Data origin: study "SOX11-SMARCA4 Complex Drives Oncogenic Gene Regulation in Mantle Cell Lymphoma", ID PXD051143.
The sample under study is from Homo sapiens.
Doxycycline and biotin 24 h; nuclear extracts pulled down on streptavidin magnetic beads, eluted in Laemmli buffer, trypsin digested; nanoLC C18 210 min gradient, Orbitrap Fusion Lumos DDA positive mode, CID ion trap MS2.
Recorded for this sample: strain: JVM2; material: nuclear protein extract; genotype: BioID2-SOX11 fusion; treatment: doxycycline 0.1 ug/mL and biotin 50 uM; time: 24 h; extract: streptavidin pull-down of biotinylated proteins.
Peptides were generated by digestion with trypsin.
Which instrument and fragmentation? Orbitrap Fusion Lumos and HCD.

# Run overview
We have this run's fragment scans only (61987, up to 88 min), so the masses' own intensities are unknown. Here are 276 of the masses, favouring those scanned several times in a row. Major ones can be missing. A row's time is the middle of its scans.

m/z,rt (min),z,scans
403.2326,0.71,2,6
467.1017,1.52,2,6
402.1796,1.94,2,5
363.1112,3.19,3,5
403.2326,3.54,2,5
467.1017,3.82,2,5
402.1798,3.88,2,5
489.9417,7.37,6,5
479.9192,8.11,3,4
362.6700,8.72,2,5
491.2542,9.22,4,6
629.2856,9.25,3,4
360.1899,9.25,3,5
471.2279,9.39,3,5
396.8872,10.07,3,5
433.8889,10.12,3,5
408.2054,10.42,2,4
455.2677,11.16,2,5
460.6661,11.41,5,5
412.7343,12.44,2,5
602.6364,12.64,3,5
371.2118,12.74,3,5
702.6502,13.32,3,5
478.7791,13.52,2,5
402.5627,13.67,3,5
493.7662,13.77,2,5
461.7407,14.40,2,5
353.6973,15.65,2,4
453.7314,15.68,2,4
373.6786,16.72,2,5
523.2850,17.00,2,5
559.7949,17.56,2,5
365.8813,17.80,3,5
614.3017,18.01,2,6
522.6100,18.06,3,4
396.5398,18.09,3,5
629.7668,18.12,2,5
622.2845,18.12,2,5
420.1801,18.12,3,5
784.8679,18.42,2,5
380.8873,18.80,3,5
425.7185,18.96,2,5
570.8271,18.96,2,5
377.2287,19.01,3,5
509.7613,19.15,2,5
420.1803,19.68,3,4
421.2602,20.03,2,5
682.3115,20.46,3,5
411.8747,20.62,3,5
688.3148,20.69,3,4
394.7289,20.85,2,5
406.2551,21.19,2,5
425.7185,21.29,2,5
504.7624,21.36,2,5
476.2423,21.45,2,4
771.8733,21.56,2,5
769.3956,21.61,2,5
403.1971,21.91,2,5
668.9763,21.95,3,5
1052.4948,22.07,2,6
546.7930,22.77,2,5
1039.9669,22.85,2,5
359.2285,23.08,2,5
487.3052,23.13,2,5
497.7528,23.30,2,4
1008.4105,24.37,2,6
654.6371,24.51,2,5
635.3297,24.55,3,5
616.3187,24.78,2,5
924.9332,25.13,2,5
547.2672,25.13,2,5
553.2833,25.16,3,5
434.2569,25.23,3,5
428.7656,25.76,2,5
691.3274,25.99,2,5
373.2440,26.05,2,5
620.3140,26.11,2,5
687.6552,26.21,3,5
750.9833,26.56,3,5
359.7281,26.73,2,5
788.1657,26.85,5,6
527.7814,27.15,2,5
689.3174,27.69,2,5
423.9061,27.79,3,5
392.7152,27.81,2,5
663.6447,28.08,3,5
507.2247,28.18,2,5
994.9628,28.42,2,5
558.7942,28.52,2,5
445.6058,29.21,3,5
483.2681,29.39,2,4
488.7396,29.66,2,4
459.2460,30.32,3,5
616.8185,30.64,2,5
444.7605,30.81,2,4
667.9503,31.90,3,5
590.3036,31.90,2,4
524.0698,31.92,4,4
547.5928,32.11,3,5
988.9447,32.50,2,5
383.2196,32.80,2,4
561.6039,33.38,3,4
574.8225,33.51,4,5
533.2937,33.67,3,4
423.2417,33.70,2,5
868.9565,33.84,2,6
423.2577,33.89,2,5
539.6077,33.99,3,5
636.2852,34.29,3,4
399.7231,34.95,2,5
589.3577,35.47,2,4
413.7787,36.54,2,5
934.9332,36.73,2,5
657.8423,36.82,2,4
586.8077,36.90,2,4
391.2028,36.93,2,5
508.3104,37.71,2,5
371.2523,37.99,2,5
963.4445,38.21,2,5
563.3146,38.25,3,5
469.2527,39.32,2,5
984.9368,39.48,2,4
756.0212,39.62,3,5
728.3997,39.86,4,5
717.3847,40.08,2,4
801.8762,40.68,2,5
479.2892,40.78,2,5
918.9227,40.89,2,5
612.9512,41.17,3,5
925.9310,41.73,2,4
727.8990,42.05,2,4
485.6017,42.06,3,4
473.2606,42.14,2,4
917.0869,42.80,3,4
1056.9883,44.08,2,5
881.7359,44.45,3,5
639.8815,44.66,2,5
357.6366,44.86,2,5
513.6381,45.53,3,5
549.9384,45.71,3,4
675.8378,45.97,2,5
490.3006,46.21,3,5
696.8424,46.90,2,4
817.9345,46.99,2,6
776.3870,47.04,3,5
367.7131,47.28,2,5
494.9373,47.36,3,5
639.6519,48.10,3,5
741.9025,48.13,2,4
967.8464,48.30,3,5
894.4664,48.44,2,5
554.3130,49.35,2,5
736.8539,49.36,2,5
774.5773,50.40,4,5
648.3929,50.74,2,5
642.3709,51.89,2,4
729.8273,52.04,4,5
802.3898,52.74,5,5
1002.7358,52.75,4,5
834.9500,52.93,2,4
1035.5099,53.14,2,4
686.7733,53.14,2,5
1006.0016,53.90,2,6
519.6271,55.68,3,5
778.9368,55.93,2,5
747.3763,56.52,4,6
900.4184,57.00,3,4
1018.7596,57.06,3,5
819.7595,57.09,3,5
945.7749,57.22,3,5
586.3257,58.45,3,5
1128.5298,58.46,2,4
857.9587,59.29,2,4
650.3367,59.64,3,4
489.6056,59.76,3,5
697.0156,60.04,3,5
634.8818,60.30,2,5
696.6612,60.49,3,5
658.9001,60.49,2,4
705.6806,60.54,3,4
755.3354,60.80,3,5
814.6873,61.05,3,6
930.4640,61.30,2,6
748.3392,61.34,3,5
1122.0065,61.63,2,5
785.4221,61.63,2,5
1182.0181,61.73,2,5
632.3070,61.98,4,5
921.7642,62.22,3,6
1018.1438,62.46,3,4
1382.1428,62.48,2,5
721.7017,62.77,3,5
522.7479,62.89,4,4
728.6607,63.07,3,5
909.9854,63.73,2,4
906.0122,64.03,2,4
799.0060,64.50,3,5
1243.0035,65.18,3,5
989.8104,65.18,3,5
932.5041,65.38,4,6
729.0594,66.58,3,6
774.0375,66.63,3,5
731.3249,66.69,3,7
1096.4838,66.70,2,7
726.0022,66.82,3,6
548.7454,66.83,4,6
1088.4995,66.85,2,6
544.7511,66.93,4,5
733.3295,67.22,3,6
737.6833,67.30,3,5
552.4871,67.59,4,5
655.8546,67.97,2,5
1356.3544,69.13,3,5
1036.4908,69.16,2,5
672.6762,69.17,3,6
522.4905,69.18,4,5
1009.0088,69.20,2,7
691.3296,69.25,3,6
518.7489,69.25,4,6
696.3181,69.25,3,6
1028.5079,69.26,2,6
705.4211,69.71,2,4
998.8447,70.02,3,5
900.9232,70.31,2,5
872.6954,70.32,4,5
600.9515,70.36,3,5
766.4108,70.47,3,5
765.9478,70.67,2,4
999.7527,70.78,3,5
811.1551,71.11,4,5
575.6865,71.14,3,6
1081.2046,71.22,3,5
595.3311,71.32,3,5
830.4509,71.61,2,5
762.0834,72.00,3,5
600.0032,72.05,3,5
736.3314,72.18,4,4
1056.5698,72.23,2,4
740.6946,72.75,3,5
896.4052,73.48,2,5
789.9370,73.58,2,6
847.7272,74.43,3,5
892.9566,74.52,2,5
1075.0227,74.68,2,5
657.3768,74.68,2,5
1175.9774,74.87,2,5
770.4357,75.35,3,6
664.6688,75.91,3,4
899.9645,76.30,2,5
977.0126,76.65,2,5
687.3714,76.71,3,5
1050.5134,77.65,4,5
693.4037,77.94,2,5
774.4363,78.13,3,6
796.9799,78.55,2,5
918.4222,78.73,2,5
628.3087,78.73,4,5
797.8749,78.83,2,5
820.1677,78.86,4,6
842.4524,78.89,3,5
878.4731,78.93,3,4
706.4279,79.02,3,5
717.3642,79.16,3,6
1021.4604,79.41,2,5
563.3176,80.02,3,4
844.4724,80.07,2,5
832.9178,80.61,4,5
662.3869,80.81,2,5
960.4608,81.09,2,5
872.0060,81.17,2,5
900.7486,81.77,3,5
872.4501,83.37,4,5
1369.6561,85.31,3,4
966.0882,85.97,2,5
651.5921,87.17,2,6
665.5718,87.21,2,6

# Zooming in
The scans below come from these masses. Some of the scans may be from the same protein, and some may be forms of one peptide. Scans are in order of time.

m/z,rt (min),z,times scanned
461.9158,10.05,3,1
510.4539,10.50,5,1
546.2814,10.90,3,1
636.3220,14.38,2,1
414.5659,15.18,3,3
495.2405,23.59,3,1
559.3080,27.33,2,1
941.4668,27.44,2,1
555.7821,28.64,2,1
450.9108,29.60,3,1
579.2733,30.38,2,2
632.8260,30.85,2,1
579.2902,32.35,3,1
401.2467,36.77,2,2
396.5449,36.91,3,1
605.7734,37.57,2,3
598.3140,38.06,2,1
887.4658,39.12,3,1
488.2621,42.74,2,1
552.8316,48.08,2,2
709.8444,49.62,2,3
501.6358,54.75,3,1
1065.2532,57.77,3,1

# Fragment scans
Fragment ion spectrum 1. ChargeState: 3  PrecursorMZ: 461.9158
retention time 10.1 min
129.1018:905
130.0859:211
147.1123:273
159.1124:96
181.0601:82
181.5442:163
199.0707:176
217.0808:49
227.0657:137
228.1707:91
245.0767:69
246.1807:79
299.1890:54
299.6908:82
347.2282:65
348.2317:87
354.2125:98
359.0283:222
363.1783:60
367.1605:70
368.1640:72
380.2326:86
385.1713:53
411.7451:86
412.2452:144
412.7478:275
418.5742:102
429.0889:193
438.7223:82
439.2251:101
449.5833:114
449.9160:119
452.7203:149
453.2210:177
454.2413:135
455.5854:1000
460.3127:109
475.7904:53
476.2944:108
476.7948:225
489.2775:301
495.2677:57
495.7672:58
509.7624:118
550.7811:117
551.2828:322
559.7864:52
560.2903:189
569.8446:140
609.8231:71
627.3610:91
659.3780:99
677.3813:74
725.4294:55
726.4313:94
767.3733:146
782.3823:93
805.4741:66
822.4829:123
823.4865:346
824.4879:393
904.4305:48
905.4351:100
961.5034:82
ID: VVSHSGSAGLSQVR
Posterior probability: 0.55
Lower-ranked matches: none found
Peaks accounted for:
363.18,b8^2
439.23,b10-18^2
489.28,y4
659.38,y6
782.38,b9
961.50,y10
Likely interfering peptide: EDSVKPGAHLTVK/3 at m/z 460.92, with y1 147.11, b2 245.08, y2 246.18, y3 347.23, y4 460.31, y7 725.43, y8 822.48

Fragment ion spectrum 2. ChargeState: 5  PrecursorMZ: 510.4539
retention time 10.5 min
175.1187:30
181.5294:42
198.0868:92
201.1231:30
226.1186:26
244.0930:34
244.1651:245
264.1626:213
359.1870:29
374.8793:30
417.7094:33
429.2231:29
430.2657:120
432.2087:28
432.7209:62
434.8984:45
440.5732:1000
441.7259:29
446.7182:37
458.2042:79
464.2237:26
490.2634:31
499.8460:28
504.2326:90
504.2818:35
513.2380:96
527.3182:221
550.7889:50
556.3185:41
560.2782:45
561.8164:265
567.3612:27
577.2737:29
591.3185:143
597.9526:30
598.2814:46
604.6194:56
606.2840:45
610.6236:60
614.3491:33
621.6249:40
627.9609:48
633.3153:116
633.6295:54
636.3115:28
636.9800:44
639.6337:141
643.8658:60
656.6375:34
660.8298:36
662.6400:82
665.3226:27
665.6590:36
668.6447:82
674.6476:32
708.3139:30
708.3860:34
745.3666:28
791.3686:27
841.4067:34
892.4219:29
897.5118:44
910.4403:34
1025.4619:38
ID: EGHDKPVFN[Deamidated]GAGKPHSSTSSPSVPK
Posterior probability: 0.90
Lower-ranked matches: none found
Peaks accounted for:
244.09,int N[Deamidated]GA
244.17,y2
264.16,y5^2
430.27,y4
446.72,b8-18^2
504.23,b9-18^2
513.24,b9^2
527.32,y5
614.35,y6
674.65,b20^3
745.37,b7-18
892.42,b8-18
910.44,b8
1025.46,b9

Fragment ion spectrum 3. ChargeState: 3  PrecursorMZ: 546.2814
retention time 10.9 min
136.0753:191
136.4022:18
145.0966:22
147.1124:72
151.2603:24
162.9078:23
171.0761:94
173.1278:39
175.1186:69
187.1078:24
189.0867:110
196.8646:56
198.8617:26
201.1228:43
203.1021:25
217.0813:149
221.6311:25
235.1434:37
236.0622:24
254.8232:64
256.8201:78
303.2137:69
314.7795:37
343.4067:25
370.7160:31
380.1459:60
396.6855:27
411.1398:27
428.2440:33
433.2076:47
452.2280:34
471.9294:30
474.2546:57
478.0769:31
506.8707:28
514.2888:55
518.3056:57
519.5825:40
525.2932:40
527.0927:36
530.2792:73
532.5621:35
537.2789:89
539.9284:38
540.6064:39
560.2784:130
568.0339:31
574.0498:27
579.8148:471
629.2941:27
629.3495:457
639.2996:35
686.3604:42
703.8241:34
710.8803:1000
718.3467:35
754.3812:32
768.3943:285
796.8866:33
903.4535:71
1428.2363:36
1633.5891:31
ID: TDYVVRPSTGEEKR
Posterior probability: 0.99
Lower-ranked matches: none found
Peaks accounted for:
136.08,immonium Y
175.12,y1
189.09,a2
217.08,b2
303.21,y2
380.15,b3
452.23,y8^2
474.25,y12^3
518.31,int YVVR
530.28,y9^2
540.61,parent-17^3
579.81,y10^2
629.35,y11^2
710.88,y12^2
768.39,y13^2
903.45,y8

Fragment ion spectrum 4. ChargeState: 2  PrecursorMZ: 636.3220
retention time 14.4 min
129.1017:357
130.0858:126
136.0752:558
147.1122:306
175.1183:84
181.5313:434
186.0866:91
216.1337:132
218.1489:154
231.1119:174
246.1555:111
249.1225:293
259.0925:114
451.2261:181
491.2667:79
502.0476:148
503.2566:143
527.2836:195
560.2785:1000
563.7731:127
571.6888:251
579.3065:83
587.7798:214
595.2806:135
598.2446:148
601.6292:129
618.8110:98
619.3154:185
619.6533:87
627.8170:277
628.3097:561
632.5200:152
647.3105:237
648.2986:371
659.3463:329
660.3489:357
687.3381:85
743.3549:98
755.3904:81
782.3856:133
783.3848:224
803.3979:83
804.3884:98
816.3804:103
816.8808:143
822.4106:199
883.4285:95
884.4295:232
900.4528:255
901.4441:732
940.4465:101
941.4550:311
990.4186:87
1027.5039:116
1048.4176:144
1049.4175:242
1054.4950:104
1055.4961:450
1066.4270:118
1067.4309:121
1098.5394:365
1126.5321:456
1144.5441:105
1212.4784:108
ID: RGEYIYTGNAK
Posterior probability: 0.90
Lower-ranked matches: none found
Peaks accounted for:
129.10,y1-18
130.09,y1-17
136.08,immonium Y
147.11,y1
218.15,y2
619.32,b5
782.39,b6
883.43,b7
940.45,b8
1054.50,b9

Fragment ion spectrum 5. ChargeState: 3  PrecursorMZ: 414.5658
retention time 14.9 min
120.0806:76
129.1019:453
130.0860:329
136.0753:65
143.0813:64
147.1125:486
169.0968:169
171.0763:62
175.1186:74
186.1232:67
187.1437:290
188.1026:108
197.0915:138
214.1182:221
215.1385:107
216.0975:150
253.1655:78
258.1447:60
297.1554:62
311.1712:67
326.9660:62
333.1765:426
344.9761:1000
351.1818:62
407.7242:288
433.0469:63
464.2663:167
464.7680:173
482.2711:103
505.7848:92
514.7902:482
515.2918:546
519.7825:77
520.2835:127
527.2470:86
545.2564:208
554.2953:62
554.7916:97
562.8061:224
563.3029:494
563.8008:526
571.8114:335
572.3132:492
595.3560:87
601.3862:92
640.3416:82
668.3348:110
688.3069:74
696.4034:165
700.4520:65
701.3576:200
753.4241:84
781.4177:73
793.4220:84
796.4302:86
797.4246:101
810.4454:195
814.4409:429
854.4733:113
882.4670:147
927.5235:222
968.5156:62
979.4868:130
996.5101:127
ID: VNTLIRPDGEK
Posterior probability: 0.99
Lower-ranked matches: none found
Peaks accounted for:
129.10,y1-18
130.09,y1-17
147.11,y1
186.12,a2
187.14,int TL-28
188.10,int NT-28
197.09,b2-17
214.12,b2
215.14,int TL
216.10,int NT
258.14,y2-18
297.16,b3-18
333.18,y3
351.18,y6^2
407.72,y7^2
464.27,y8^2
464.77,y8^2 iso1
482.27,int IRPD
505.78,y9-18^2
514.79,y9^2
515.29,y9^2 iso1
527.25,y5-18
545.26,y5
562.81,y10-18^2
563.30,y10-17^2
563.80,y10-17^2 iso1
571.81,y10^2
701.36,y6
796.43,y7-18
814.44,y7
927.52,y8

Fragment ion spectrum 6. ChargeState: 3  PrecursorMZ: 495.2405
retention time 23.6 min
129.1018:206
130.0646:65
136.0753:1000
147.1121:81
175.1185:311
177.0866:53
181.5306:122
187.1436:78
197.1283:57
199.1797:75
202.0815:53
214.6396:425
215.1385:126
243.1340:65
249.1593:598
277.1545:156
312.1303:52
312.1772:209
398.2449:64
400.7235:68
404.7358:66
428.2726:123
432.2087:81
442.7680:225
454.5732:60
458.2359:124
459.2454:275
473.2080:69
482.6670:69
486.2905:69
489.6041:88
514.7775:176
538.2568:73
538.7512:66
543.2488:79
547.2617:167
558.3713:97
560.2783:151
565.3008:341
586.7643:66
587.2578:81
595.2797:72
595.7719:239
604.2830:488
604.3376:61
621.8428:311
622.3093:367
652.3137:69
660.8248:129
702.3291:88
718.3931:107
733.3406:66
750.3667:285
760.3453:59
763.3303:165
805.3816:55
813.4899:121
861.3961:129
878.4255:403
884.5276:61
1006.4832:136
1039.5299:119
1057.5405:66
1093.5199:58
ID: YLNSQQQYFHR
Posterior probability: 0.99
Lower-ranked matches: none found
Peaks accounted for:
136.08,immonium Y
175.12,y1
202.08,int NS
249.16,a2
277.15,b2
312.18,y2
459.25,y3
538.26,y8-18^2
538.75,y8-17^2
547.26,y8^2
595.28,y9-18^2
595.77,y9-17^2
604.28,y9^2
622.31,y4
652.31,y10-17^2
660.82,y10^2
733.34,y5-17
750.37,y5
861.40,y6-17
878.43,y6
1006.48,y7
1093.52,y8

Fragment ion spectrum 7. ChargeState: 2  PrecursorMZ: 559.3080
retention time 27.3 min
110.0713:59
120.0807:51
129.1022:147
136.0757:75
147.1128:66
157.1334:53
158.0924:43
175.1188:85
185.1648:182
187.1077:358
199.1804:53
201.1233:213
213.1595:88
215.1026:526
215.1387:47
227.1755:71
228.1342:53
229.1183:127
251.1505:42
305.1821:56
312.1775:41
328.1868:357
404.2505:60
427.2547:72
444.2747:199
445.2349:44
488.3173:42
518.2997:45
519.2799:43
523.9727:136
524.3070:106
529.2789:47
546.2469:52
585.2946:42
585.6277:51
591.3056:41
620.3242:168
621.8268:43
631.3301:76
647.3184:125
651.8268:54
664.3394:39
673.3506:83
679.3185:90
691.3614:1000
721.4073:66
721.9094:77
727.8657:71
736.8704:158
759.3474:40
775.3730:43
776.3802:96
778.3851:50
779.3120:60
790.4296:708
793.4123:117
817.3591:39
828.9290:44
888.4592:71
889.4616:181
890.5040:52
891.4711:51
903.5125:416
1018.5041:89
ID: DVLVATDVASK
Posterior probability: 0.99
Lower-ranked matches: none found
Peaks accounted for:
129.10,y1-18
147.11,y1
185.16,int VL-28
187.11,a2
213.16,int VL
215.10,b2
305.18,y3
328.19,b3
404.25,y4
427.25,b4
519.28,y5
620.32,y6
673.35,y7-18
691.36,y7
790.43,y8
903.51,y9

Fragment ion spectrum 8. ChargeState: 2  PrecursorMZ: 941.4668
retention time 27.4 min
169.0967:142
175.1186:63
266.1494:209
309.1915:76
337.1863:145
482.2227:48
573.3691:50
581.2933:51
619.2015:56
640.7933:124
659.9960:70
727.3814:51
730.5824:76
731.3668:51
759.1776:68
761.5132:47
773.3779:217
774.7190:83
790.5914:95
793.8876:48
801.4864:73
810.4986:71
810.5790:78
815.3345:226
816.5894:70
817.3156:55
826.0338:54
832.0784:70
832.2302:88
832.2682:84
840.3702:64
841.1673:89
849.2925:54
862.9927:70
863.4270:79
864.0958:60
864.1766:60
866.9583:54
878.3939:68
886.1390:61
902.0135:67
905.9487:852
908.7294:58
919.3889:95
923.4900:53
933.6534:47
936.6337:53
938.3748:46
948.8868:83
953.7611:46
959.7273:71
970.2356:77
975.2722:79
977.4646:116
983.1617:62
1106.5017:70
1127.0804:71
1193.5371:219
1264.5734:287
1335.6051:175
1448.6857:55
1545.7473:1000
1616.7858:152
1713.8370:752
ID: APPAPLAASEVTNSNSAER
Posterior probability: 0.99
Lower-ranked matches: none found
Peaks accounted for:
169.10,b2
175.12,y1
266.15,b3
309.19,a4
337.19,b4
773.38,y15^2
878.39,y8
905.95,y18^2
977.46,y9
1106.50,y10
1193.54,y11
1264.57,y12
1335.61,y13
1448.69,y14
1545.75,y15
1616.79,y16
1713.84,y17

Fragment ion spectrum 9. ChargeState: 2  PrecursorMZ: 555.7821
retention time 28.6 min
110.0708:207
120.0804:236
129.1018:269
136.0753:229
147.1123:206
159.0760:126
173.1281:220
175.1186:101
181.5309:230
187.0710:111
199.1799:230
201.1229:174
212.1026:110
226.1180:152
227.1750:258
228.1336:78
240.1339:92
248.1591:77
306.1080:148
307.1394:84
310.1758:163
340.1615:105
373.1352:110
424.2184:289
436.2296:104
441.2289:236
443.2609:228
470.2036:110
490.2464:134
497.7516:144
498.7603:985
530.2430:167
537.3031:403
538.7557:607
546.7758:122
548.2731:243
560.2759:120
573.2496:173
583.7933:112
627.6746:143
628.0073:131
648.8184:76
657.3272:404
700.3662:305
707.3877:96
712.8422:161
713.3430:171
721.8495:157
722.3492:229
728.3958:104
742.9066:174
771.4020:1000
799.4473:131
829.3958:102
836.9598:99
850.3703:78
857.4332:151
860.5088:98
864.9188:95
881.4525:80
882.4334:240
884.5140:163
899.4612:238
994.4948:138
ID: NPQAYLNYK
Posterior probability: 0.99
Lower-ranked matches: none found
Peaks accounted for:
129.10,y1-18
136.08,immonium Y
147.11,y1
212.10,b2
310.18,y2
340.16,b3
424.22,y3
490.25,y8-17^2
498.76,y8^2
537.30,y4
546.78,parent-18^2
700.37,y5
771.40,y6
882.43,y7-17
899.46,y7

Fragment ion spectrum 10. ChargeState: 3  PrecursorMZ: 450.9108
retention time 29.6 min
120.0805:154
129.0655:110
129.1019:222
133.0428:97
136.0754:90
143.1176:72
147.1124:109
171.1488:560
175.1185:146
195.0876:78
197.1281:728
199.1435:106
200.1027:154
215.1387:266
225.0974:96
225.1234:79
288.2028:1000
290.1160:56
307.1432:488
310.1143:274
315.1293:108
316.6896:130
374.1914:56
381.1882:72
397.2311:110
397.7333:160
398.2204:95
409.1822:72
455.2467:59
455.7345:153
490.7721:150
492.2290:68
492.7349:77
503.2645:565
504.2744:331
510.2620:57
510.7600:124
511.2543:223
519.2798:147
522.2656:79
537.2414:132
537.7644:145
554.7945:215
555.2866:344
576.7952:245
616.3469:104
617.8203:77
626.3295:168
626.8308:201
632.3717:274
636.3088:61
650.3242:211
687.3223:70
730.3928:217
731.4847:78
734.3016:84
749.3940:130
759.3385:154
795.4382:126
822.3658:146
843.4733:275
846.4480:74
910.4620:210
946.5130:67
ID: VVDGHLNLPVC[Carbamidomethyl]K
Posterior probability: 0.99
Lower-ranked matches: none found
Peaks accounted for:
129.10,y1-18
133.04,immonium C(cam)
147.11,y1
171.15,a2
199.14,b2
290.12,y2-17
307.14,y2
310.11,int DGH
409.18,int VDGH
490.77,y8^2
503.26,y4
519.28,y9^2
576.80,y10^2
616.35,y5
617.82,y11-17^2
626.33,y11^2
626.83,y11^2 iso1
730.39,y6
843.47,y7

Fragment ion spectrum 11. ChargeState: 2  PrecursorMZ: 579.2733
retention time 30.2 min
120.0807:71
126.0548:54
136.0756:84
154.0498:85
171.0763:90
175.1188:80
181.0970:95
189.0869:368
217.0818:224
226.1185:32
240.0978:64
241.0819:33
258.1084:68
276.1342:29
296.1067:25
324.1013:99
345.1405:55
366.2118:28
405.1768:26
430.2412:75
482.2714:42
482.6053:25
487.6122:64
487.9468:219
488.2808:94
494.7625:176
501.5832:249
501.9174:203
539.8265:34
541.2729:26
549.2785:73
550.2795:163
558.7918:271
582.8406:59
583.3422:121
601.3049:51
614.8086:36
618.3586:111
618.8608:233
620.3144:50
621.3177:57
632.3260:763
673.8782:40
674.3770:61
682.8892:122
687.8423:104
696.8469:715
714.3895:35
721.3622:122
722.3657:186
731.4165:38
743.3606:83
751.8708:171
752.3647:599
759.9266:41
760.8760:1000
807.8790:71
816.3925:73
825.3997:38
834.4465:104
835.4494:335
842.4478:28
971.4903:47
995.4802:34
ID: YC[Carbamidomethyl]LTAPNYR
Posterior probability: 0.90
Lower-ranked matches: none found
Peaks accounted for:
136.08,immonium Y
175.12,y1
296.11,a2
324.10,b2
549.28,y4
620.31,y5
721.36,y6
834.45,y7

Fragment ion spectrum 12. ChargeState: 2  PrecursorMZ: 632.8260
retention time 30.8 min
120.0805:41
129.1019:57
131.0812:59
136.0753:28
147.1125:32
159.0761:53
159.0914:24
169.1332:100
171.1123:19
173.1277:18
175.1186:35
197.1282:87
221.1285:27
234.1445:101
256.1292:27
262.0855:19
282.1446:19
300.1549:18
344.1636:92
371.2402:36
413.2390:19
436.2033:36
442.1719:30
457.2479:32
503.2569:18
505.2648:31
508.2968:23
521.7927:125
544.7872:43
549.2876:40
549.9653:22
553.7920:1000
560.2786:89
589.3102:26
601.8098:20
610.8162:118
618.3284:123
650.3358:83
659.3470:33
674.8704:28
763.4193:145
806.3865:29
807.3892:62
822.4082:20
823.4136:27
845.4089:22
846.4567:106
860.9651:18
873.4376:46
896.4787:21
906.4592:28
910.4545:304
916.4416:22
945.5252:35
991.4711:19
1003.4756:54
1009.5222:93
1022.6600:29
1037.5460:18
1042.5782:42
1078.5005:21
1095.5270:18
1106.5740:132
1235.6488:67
ID: SAPVM[Oxidation]LTLSDSK
Posterior probability: 0.99
Lower-ranked matches: none found
Peaks accounted for:
129.10,y1-18
131.08,a2
147.11,y1
159.08,b2
169.13,int PV-28
197.13,int PV
234.14,y2
256.13,b3
344.16,int PVM[Oxidation]
436.20,y4
457.25,int PVM[Oxidation]L
505.26,y9^2
521.79,y10-64^2
544.79,y10-18^2
549.29,y5
553.79,y10^2
589.31,y11^2
650.34,y6
763.42,y7
846.46,y8-64
910.45,y8
945.53,y9-64
1009.52,y9
1042.58,y10-64
1106.57,y10
Likely interfering peptide: FTPTTLPTSQNSIHPVR/3 at m/z 632.67, with y1 175.12, y3 371.24, y4 508.30, y9 1037.55, y11 1235.65

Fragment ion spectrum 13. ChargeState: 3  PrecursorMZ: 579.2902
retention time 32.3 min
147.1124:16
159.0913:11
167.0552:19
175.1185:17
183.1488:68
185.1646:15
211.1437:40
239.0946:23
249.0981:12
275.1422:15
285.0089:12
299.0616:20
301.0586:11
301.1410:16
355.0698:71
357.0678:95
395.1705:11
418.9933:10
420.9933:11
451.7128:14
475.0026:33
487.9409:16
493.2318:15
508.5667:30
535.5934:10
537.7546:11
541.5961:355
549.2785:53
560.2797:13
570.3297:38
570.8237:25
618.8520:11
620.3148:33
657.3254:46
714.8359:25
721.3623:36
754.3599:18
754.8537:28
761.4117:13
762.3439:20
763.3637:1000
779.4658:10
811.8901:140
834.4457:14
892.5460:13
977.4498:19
Relative to scan 11, this peptide measures about 578.32 Da heavier. Recurring here: scan 11's y1, y4, y5, y6 and y7.
ID: LPPDRYC[Carbamidomethyl]LTAPNYR
Posterior probability: 0.99
Lower-ranked matches: none found
Peaks accounted for:
175.12,y1
183.15,a2
211.14,b2
275.14,y4^2
451.71,b7^2
541.60,y13^3
549.28,y4
620.31,y5
657.33,y10^2
714.84,y11^2
721.36,y6
754.36,y12-18^2
754.85,y12-17^2
763.36,y12^2
811.89,y13^2
834.45,y7
977.45,y8-17

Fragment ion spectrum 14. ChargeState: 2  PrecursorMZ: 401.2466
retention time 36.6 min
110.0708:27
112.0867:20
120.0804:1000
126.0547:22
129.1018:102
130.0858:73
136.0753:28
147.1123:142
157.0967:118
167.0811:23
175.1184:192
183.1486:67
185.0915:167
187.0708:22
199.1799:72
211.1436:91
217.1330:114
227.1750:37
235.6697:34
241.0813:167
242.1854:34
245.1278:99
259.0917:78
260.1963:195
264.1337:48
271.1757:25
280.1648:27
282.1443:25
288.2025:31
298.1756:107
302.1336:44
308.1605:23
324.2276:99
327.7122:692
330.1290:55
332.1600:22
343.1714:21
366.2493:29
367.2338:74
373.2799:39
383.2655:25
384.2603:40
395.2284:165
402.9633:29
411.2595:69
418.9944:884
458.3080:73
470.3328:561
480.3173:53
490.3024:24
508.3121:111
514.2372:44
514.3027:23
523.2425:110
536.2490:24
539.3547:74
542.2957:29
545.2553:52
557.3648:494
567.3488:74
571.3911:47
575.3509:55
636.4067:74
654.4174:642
ID: FPSPILK
Posterior probability: 0.99
Lower-ranked matches: none found
Peaks accounted for:
120.08,immonium F
129.10,y1-18
130.09,y1-17
147.11,y1
157.10,int PS-28
167.08,int PS-18
183.15,int PI-28
185.09,int PS
199.18,int IL-28
211.14,int PI
217.13,a2
227.18,int IL
235.67,y4^2
242.19,y2-18
245.13,b2
260.20,y2
264.13,int PSP-18
280.16,int SPI-18
282.14,int PSP
298.18,int SPI
324.23,int PIL
327.71,y6^2
332.16,b3
373.28,y3
395.23,int PSPI
411.26,int SPIL
470.33,y4
508.31,int PSPIL
514.30,a5
539.35,y5-18
542.30,b5
557.36,y5
636.41,y6-18
654.42,y6

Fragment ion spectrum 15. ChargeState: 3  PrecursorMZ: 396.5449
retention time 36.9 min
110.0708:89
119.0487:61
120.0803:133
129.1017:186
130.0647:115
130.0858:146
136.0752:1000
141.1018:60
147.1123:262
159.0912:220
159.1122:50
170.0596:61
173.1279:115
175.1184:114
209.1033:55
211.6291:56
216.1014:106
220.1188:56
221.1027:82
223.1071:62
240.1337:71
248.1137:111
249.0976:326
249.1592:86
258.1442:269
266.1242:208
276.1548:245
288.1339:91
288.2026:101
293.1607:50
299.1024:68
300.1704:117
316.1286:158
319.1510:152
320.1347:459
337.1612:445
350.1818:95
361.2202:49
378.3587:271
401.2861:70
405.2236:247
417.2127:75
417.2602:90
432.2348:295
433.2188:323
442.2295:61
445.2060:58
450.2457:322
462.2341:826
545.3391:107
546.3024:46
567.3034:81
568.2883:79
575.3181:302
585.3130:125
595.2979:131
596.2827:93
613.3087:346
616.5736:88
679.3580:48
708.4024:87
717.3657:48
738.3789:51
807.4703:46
ID: QHALYIWEK
Posterior probability: 0.99
Lower-ranked matches: none found
Peaks accounted for:
110.07,immonium H
129.10,y1-18
130.09,y1-17
136.08,immonium Y
147.11,y1
159.09,immonium W
209.10,int HA
223.11,y3-17^2
248.11,b2-18
249.10,b2-17
258.14,y2-18
266.12,b2
276.15,y2
288.13,int WE-28
300.17,int IW
316.13,int WE
319.15,b3-18
320.13,b3-17
337.16,b3
432.23,b4-18
433.22,b4-17
445.21,y3-17
450.25,b4
462.23,y3
575.32,y4
585.31,a5
595.30,b5-18
596.28,b5-17
613.31,b5
738.38,y5

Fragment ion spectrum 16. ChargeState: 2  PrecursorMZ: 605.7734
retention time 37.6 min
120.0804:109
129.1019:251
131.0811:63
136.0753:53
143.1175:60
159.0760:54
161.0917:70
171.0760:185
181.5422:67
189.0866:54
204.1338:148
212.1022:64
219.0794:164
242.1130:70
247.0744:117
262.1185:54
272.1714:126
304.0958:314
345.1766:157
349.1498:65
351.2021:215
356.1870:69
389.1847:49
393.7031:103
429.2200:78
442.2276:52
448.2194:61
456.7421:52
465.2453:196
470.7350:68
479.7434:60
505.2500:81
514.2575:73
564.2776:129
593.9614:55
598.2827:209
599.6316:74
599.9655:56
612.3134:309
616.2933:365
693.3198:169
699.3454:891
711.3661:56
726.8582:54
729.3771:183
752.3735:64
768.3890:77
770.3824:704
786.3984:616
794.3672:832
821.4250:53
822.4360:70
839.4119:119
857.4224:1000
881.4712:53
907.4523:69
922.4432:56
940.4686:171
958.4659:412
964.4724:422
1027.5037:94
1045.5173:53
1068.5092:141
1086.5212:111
ID: DMGITEYEPR
Posterior probability: 0.99
Lower-ranked matches: none found
Peaks accounted for:
136.08,immonium Y
219.08,a2
247.07,b2
272.17,y2
304.10,b3
564.28,y4
693.32,y5
794.37,y6
907.45,y7
964.47,y8
Likely interfering peptide: KTDPSSLGATSASFNFGK/3 at m/z 605.63, with y2 204.13, b3 345.18, y3 351.20, b4 442.23, y4 465.25, y5 612.31, b6 616.29, y6 699.35, b7 729.38, y7 770.38, b8 786.40, y9 958.47, b11 1045.52, y11 1086.52

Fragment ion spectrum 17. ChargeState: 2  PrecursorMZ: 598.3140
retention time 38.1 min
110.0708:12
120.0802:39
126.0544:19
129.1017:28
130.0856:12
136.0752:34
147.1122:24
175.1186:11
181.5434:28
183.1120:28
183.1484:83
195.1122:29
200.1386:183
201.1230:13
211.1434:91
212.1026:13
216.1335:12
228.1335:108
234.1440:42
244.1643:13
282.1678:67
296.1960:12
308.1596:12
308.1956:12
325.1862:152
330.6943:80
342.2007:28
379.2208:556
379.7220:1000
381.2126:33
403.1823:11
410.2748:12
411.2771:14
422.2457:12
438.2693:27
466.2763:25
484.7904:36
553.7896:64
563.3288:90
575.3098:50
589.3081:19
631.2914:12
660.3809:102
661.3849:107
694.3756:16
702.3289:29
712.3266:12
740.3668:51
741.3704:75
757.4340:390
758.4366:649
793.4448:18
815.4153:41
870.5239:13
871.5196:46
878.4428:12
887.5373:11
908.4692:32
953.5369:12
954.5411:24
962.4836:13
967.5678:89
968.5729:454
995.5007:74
ID: K[Lactyl]SDVEAIFSK
Posterior probability: 0.40
Lower-ranked matches: none found
Peaks accounted for:
120.08,immonium F
129.10,y1-18
130.09,y1-17
147.11,y1
216.13,y2-18
234.14,y2
381.21,y3
403.18,b3
589.31,parent-18^2
631.29,b5
694.38,y6
702.33,b6
793.44,y7
815.42,b7
908.47,y8
962.48,b8
995.50,y9

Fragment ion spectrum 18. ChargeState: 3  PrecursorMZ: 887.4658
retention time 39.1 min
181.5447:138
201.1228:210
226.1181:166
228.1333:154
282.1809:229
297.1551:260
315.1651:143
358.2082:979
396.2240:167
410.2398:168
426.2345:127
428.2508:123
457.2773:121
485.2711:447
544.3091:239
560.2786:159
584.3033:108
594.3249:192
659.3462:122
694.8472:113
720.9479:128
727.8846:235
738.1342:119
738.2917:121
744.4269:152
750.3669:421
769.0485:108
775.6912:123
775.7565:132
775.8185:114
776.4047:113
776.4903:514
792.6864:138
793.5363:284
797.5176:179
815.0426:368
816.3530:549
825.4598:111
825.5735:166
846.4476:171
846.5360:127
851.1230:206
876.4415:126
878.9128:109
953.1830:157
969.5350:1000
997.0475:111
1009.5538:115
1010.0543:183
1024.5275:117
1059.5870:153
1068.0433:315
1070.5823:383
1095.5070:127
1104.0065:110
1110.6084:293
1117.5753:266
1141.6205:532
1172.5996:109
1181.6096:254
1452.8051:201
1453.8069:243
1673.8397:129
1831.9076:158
ID: LSVGAVSSKPTT[Phospho]PTIATPQTVSVPNK
Posterior probability: 0.30
Lower-ranked matches: LSVGAVS[Phospho]SKPTTPTIATPQTVSVPNK 0.25; LSVGAVSS[Phospho]KPTTPTIATPQTVSVPNK 0.20; LSVGAVSSKPT[Phospho]TPTIATPQTVSVPNK 0.10
Peaks accounted for, taking the likeliest candidate:
201.12,b2
226.12,int PQ
228.13,int VGA
282.18,b3-18
315.17,int SVGA
358.21,y3
410.24,b5-18
426.23,int PQTV
428.25,b5
457.28,y4
485.27,y9^2
544.31,y5
694.85,b14-18^2
744.43,y7
969.54,y9
1010.05,b21-98^2
1070.58,y10
1110.61,b12-98
1141.62,y11
1172.60,y23-17^2
1452.81,y14
1453.81,y14 iso1
1673.84,b17-18
1831.91,y17

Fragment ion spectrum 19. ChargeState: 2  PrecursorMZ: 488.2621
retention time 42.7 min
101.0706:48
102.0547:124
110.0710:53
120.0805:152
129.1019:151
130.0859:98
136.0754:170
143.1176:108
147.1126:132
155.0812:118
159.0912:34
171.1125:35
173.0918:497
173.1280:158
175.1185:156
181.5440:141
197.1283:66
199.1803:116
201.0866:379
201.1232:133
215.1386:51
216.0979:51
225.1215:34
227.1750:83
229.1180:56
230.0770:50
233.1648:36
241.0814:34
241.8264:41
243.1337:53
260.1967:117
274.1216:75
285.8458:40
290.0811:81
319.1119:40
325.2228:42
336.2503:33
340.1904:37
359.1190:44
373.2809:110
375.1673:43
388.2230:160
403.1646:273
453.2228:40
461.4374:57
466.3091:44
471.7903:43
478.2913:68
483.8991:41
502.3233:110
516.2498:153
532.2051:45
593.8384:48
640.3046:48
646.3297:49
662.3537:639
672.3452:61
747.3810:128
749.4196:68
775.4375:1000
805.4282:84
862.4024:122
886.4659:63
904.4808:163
ID: AEIC[Carbamidomethyl]ELLK
Posterior probability: 0.99
Lower-ranked matches: none found
Peaks accounted for:
102.05,immonium E
129.10,y1-18
130.09,y1-17
147.11,y1
173.09,a2
199.18,int LL-28
201.09,b2
215.14,int EI-28
225.12,int EI-18
227.18,int LL
243.13,int EI
260.20,y2
274.12,int IC[Carbamidomethyl]
290.08,int C[Carbamidomethyl]E
373.28,y3
388.22,y6^2
403.16,int EIC[Carbamidomethyl]
502.32,y4
516.25,int IC[Carbamidomethyl]EL
532.21,int EIC[Carbamidomethyl]E
662.35,y5
775.44,y6
886.47,y7-18
904.48,y7

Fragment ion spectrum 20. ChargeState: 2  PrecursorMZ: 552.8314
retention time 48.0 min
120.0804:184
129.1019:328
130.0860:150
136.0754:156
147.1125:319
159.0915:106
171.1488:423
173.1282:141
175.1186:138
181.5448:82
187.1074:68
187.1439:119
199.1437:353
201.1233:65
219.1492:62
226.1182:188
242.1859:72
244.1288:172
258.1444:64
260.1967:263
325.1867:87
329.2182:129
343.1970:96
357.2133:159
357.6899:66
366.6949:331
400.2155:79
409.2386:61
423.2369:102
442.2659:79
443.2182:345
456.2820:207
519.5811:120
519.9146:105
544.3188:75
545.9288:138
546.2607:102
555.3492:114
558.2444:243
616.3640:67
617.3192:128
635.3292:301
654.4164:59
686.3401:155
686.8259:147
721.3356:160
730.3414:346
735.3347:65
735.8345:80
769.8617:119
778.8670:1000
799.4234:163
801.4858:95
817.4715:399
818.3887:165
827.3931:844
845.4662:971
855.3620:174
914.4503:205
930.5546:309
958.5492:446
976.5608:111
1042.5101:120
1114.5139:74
Against scan 14, the neutral mass is about 303.17 Da heavier. Shared peaks include scan 14's y1, y2 and y6. Moved by the same mass: that scan's b3 to 635.33 (b5 here), b5 to 845.47 (b7 here).
ID: FRFPSPILK
Posterior probability: 0.99
Lower-ranked matches: none found
Peaks accounted for:
120.08,immonium F
129.10,y1-18
130.09,y1-17
147.11,y1
242.19,y2-18
260.20,y2
357.69,b6-18^2
366.69,b6^2
423.24,b7^2
544.32,parent-17^2
617.32,b5-18
635.33,b5
654.42,y6
801.49,y7
817.47,a7
845.47,b7
930.55,a8
958.55,b8
Likely interfering peptide: VVVSGLPPSGSWQDLKDHMR/4 at m/z 552.79, with y1 175.12, b2 199.14, b5 442.27, y3 443.22, b6 555.35, y4 558.24, y5 686.34, y6 799.42, y7 914.45, y8 1042.51

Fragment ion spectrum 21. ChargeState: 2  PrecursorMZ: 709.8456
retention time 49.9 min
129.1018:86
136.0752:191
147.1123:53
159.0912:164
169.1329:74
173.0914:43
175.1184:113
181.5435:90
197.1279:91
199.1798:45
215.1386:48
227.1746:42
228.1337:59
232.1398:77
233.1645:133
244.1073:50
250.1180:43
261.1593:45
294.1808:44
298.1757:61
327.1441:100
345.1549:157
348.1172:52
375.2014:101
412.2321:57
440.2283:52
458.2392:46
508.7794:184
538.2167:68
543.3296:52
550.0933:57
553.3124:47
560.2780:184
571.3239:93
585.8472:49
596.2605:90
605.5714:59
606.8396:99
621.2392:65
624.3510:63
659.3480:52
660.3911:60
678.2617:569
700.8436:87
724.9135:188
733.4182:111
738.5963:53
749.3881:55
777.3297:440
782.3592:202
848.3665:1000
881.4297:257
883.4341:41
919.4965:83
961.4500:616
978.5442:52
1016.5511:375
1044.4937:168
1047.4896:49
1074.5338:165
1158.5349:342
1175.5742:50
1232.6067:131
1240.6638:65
ID: WGTLLAVGC[Carbamidomethyl]NDGR
Posterior probability: 0.99
Lower-ranked matches: none found
Peaks accounted for:
159.09,immonium W
175.12,y1
197.13,int TL-18
199.18,int LL-28
215.14,int TL
227.17,int LL
228.13,int AVG
232.14,y2
244.11,b2
327.14,b3-18
345.15,b3
440.23,b4-18
458.24,b4
543.33,a5
553.31,b5-18
571.32,b5
621.24,y5
624.35,b6-18
678.26,y6
700.84,parent-18^2
777.33,y7
848.37,y8
961.45,y9
1074.53,y10
1175.57,y11
1232.61,y12

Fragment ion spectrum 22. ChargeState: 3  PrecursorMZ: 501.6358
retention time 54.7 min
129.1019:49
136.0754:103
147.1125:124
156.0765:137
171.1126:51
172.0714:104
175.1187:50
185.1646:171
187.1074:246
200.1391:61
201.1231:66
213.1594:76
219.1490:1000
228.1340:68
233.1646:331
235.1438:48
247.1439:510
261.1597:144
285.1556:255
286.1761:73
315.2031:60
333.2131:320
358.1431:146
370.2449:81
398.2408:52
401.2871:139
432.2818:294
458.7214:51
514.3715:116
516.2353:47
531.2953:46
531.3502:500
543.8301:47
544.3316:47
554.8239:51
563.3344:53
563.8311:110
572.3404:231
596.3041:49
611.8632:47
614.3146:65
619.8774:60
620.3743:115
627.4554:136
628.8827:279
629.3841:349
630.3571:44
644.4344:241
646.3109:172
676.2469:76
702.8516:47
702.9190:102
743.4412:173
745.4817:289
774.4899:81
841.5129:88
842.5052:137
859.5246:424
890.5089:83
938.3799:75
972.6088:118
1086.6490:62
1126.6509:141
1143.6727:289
ID: VFIGNLNTLVVK[Carboxymethyl]K
Posterior probability: 0.75
Lower-ranked matches: none found
Peaks accounted for:
129.10,y1-18
147.11,y1
171.11,int IG
172.07,int GN
185.16,int LV-28
200.14,int NL-28
213.16,int LV
219.15,a2
228.13,int NL
233.16,int FI-28
247.14,b2
261.16,int FI
285.16,int IGN
286.18,int VK[Carboxymethyl]
315.20,y2-18
333.21,y2
398.24,int IGNL
432.28,y3
531.30,b5
531.35,y4
543.83,y9^2
544.33,y9^2 iso1
563.33,y10-18^2
563.83,y10-17^2
572.34,y10^2
619.88,y11-18^2
620.37,y11-17^2
628.88,y11^2
629.38,y11^2 iso1
644.43,y5
745.48,y6
841.51,y7-18
842.51,y7-17
859.52,y7
972.61,y8
1086.65,y9
1126.65,y10-17
1143.67,y10

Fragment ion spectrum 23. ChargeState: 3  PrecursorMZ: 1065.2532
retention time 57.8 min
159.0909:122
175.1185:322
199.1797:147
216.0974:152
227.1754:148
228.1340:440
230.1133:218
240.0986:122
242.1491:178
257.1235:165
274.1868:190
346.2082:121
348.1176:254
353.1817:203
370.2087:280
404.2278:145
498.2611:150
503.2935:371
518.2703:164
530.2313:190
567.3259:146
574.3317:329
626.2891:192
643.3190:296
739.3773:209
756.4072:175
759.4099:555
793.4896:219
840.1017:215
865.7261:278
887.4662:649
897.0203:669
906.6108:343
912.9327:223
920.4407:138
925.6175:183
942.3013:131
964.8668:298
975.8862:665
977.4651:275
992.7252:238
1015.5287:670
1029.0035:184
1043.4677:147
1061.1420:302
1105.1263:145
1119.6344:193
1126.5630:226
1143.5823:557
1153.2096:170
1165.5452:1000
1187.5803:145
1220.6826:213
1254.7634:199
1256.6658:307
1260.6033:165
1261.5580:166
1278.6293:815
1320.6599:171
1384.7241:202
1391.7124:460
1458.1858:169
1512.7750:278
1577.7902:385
ID: LIAGNKPVSFLTAQQLQQLQQQGQATQVR
Posterior probability: 0.90
Lower-ranked matches: none found
Peaks accounted for:
175.12,y1
199.18,a2
227.18,b2
242.15,int IAG
257.12,int GQA
274.19,y2
370.21,int QQL
503.29,y4
574.33,y5
759.41,y7
793.49,b8
887.47,y8
1015.53,y9
1126.56,y10-17
1143.58,y10
1256.67,y11
1384.72,y12
1512.78,y13

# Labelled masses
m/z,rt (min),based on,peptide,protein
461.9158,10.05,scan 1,VVSHSGSAGLSQVR (uncertain),"NFRKB, if the peptide is right"
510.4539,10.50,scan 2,EGHDKPVFN[Deamidated]GAGKPHSSTSSPSVPK,SPTY2D1
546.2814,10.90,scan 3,TDYVVRPSTGEEKR,NFRKB
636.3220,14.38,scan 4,RGEYIYTGNAK,RBBP5
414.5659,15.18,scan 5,VNTLIRPDGEK,RPL23A
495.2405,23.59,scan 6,YLNSQQQYFHR,NFRKB
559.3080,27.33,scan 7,DVLVATDVASK,DDX41
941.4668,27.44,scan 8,APPAPLAASEVTNSNSAER,LEMD3
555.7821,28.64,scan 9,NPQAYLNYK,GTF3C1
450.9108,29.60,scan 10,VVDGHLNLPVC[Carbamidomethyl]K,GTF3C1
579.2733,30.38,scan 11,YC[Carbamidomethyl]LTAPNYR,TAF9B (or a close relative)
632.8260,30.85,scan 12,SAPVM[Oxidation]LTLSDSK,RBBP5
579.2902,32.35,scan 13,LPPDRYC[Carbamidomethyl]LTAPNYR,TAF9B (or a close relative)
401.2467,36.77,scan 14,FPSPILK,RBBP5
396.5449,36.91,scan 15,QHALYIWEK,RBBP5
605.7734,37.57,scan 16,DMGITEYEPR,TAF9B (or a close relative)
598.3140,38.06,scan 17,K[Lactyl]SDVEAIFSK (only a guess),"HNRNPC (or a close relative), if the peptide is right"
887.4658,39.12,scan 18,LSVGAVSSKPTT[Phospho]PTIATPQTVSVPNK (site uncertain),TAF9B
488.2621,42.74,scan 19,AEIC[Carbamidomethyl]ELLK,NFRKB
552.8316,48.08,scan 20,FRFPSPILK,RBBP5
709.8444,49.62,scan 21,WGTLLAVGC[Carbamidomethyl]NDGR,RBBP5
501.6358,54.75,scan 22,VFIGNLNTLVVK[Carboxymethyl]K (uncertain),"HNRNPC (or a close relative), if the peptide is right"
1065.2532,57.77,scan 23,LIAGNKPVSFLTAQQLQQLQQQGQATQVR,NFRKB

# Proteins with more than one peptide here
- Scans 3, 6, 19 and 23: 4 peptides of Nuclear factor related to kappa-B-binding protein (NFRKB, Q6P4R8). These scans cover residues 135-145, 506-519, 598-605 and 1232-1260 of its 1299 residues. Scan 1 may belong here too.
- Scans 4, 12, 14, 15, 20 and 21: 6 peptides of Retinoblastoma-binding protein 5 (RBBP5, Q15291). These scans cover residues 35-47, 104-112, 130-141, 162-172 and 273-281 of its 538 residues.
- Scans 9 and 10: 2 peptides of General transcription factor 3C polypeptide 1 (GTF3C1, Q12789). These scans cover residues 1326-1334 and 1989-2000 of its 2109 residues.
- Scans 11, 13, 16 and 18: 4 peptides of Transcription initiation factor TFIID subunit 9B (TAF9B, Q9HBM6). These scans cover residues 25-34, 115-128 and 146-171 of its 251 residues. 3 of the peptides could also come from a close relative.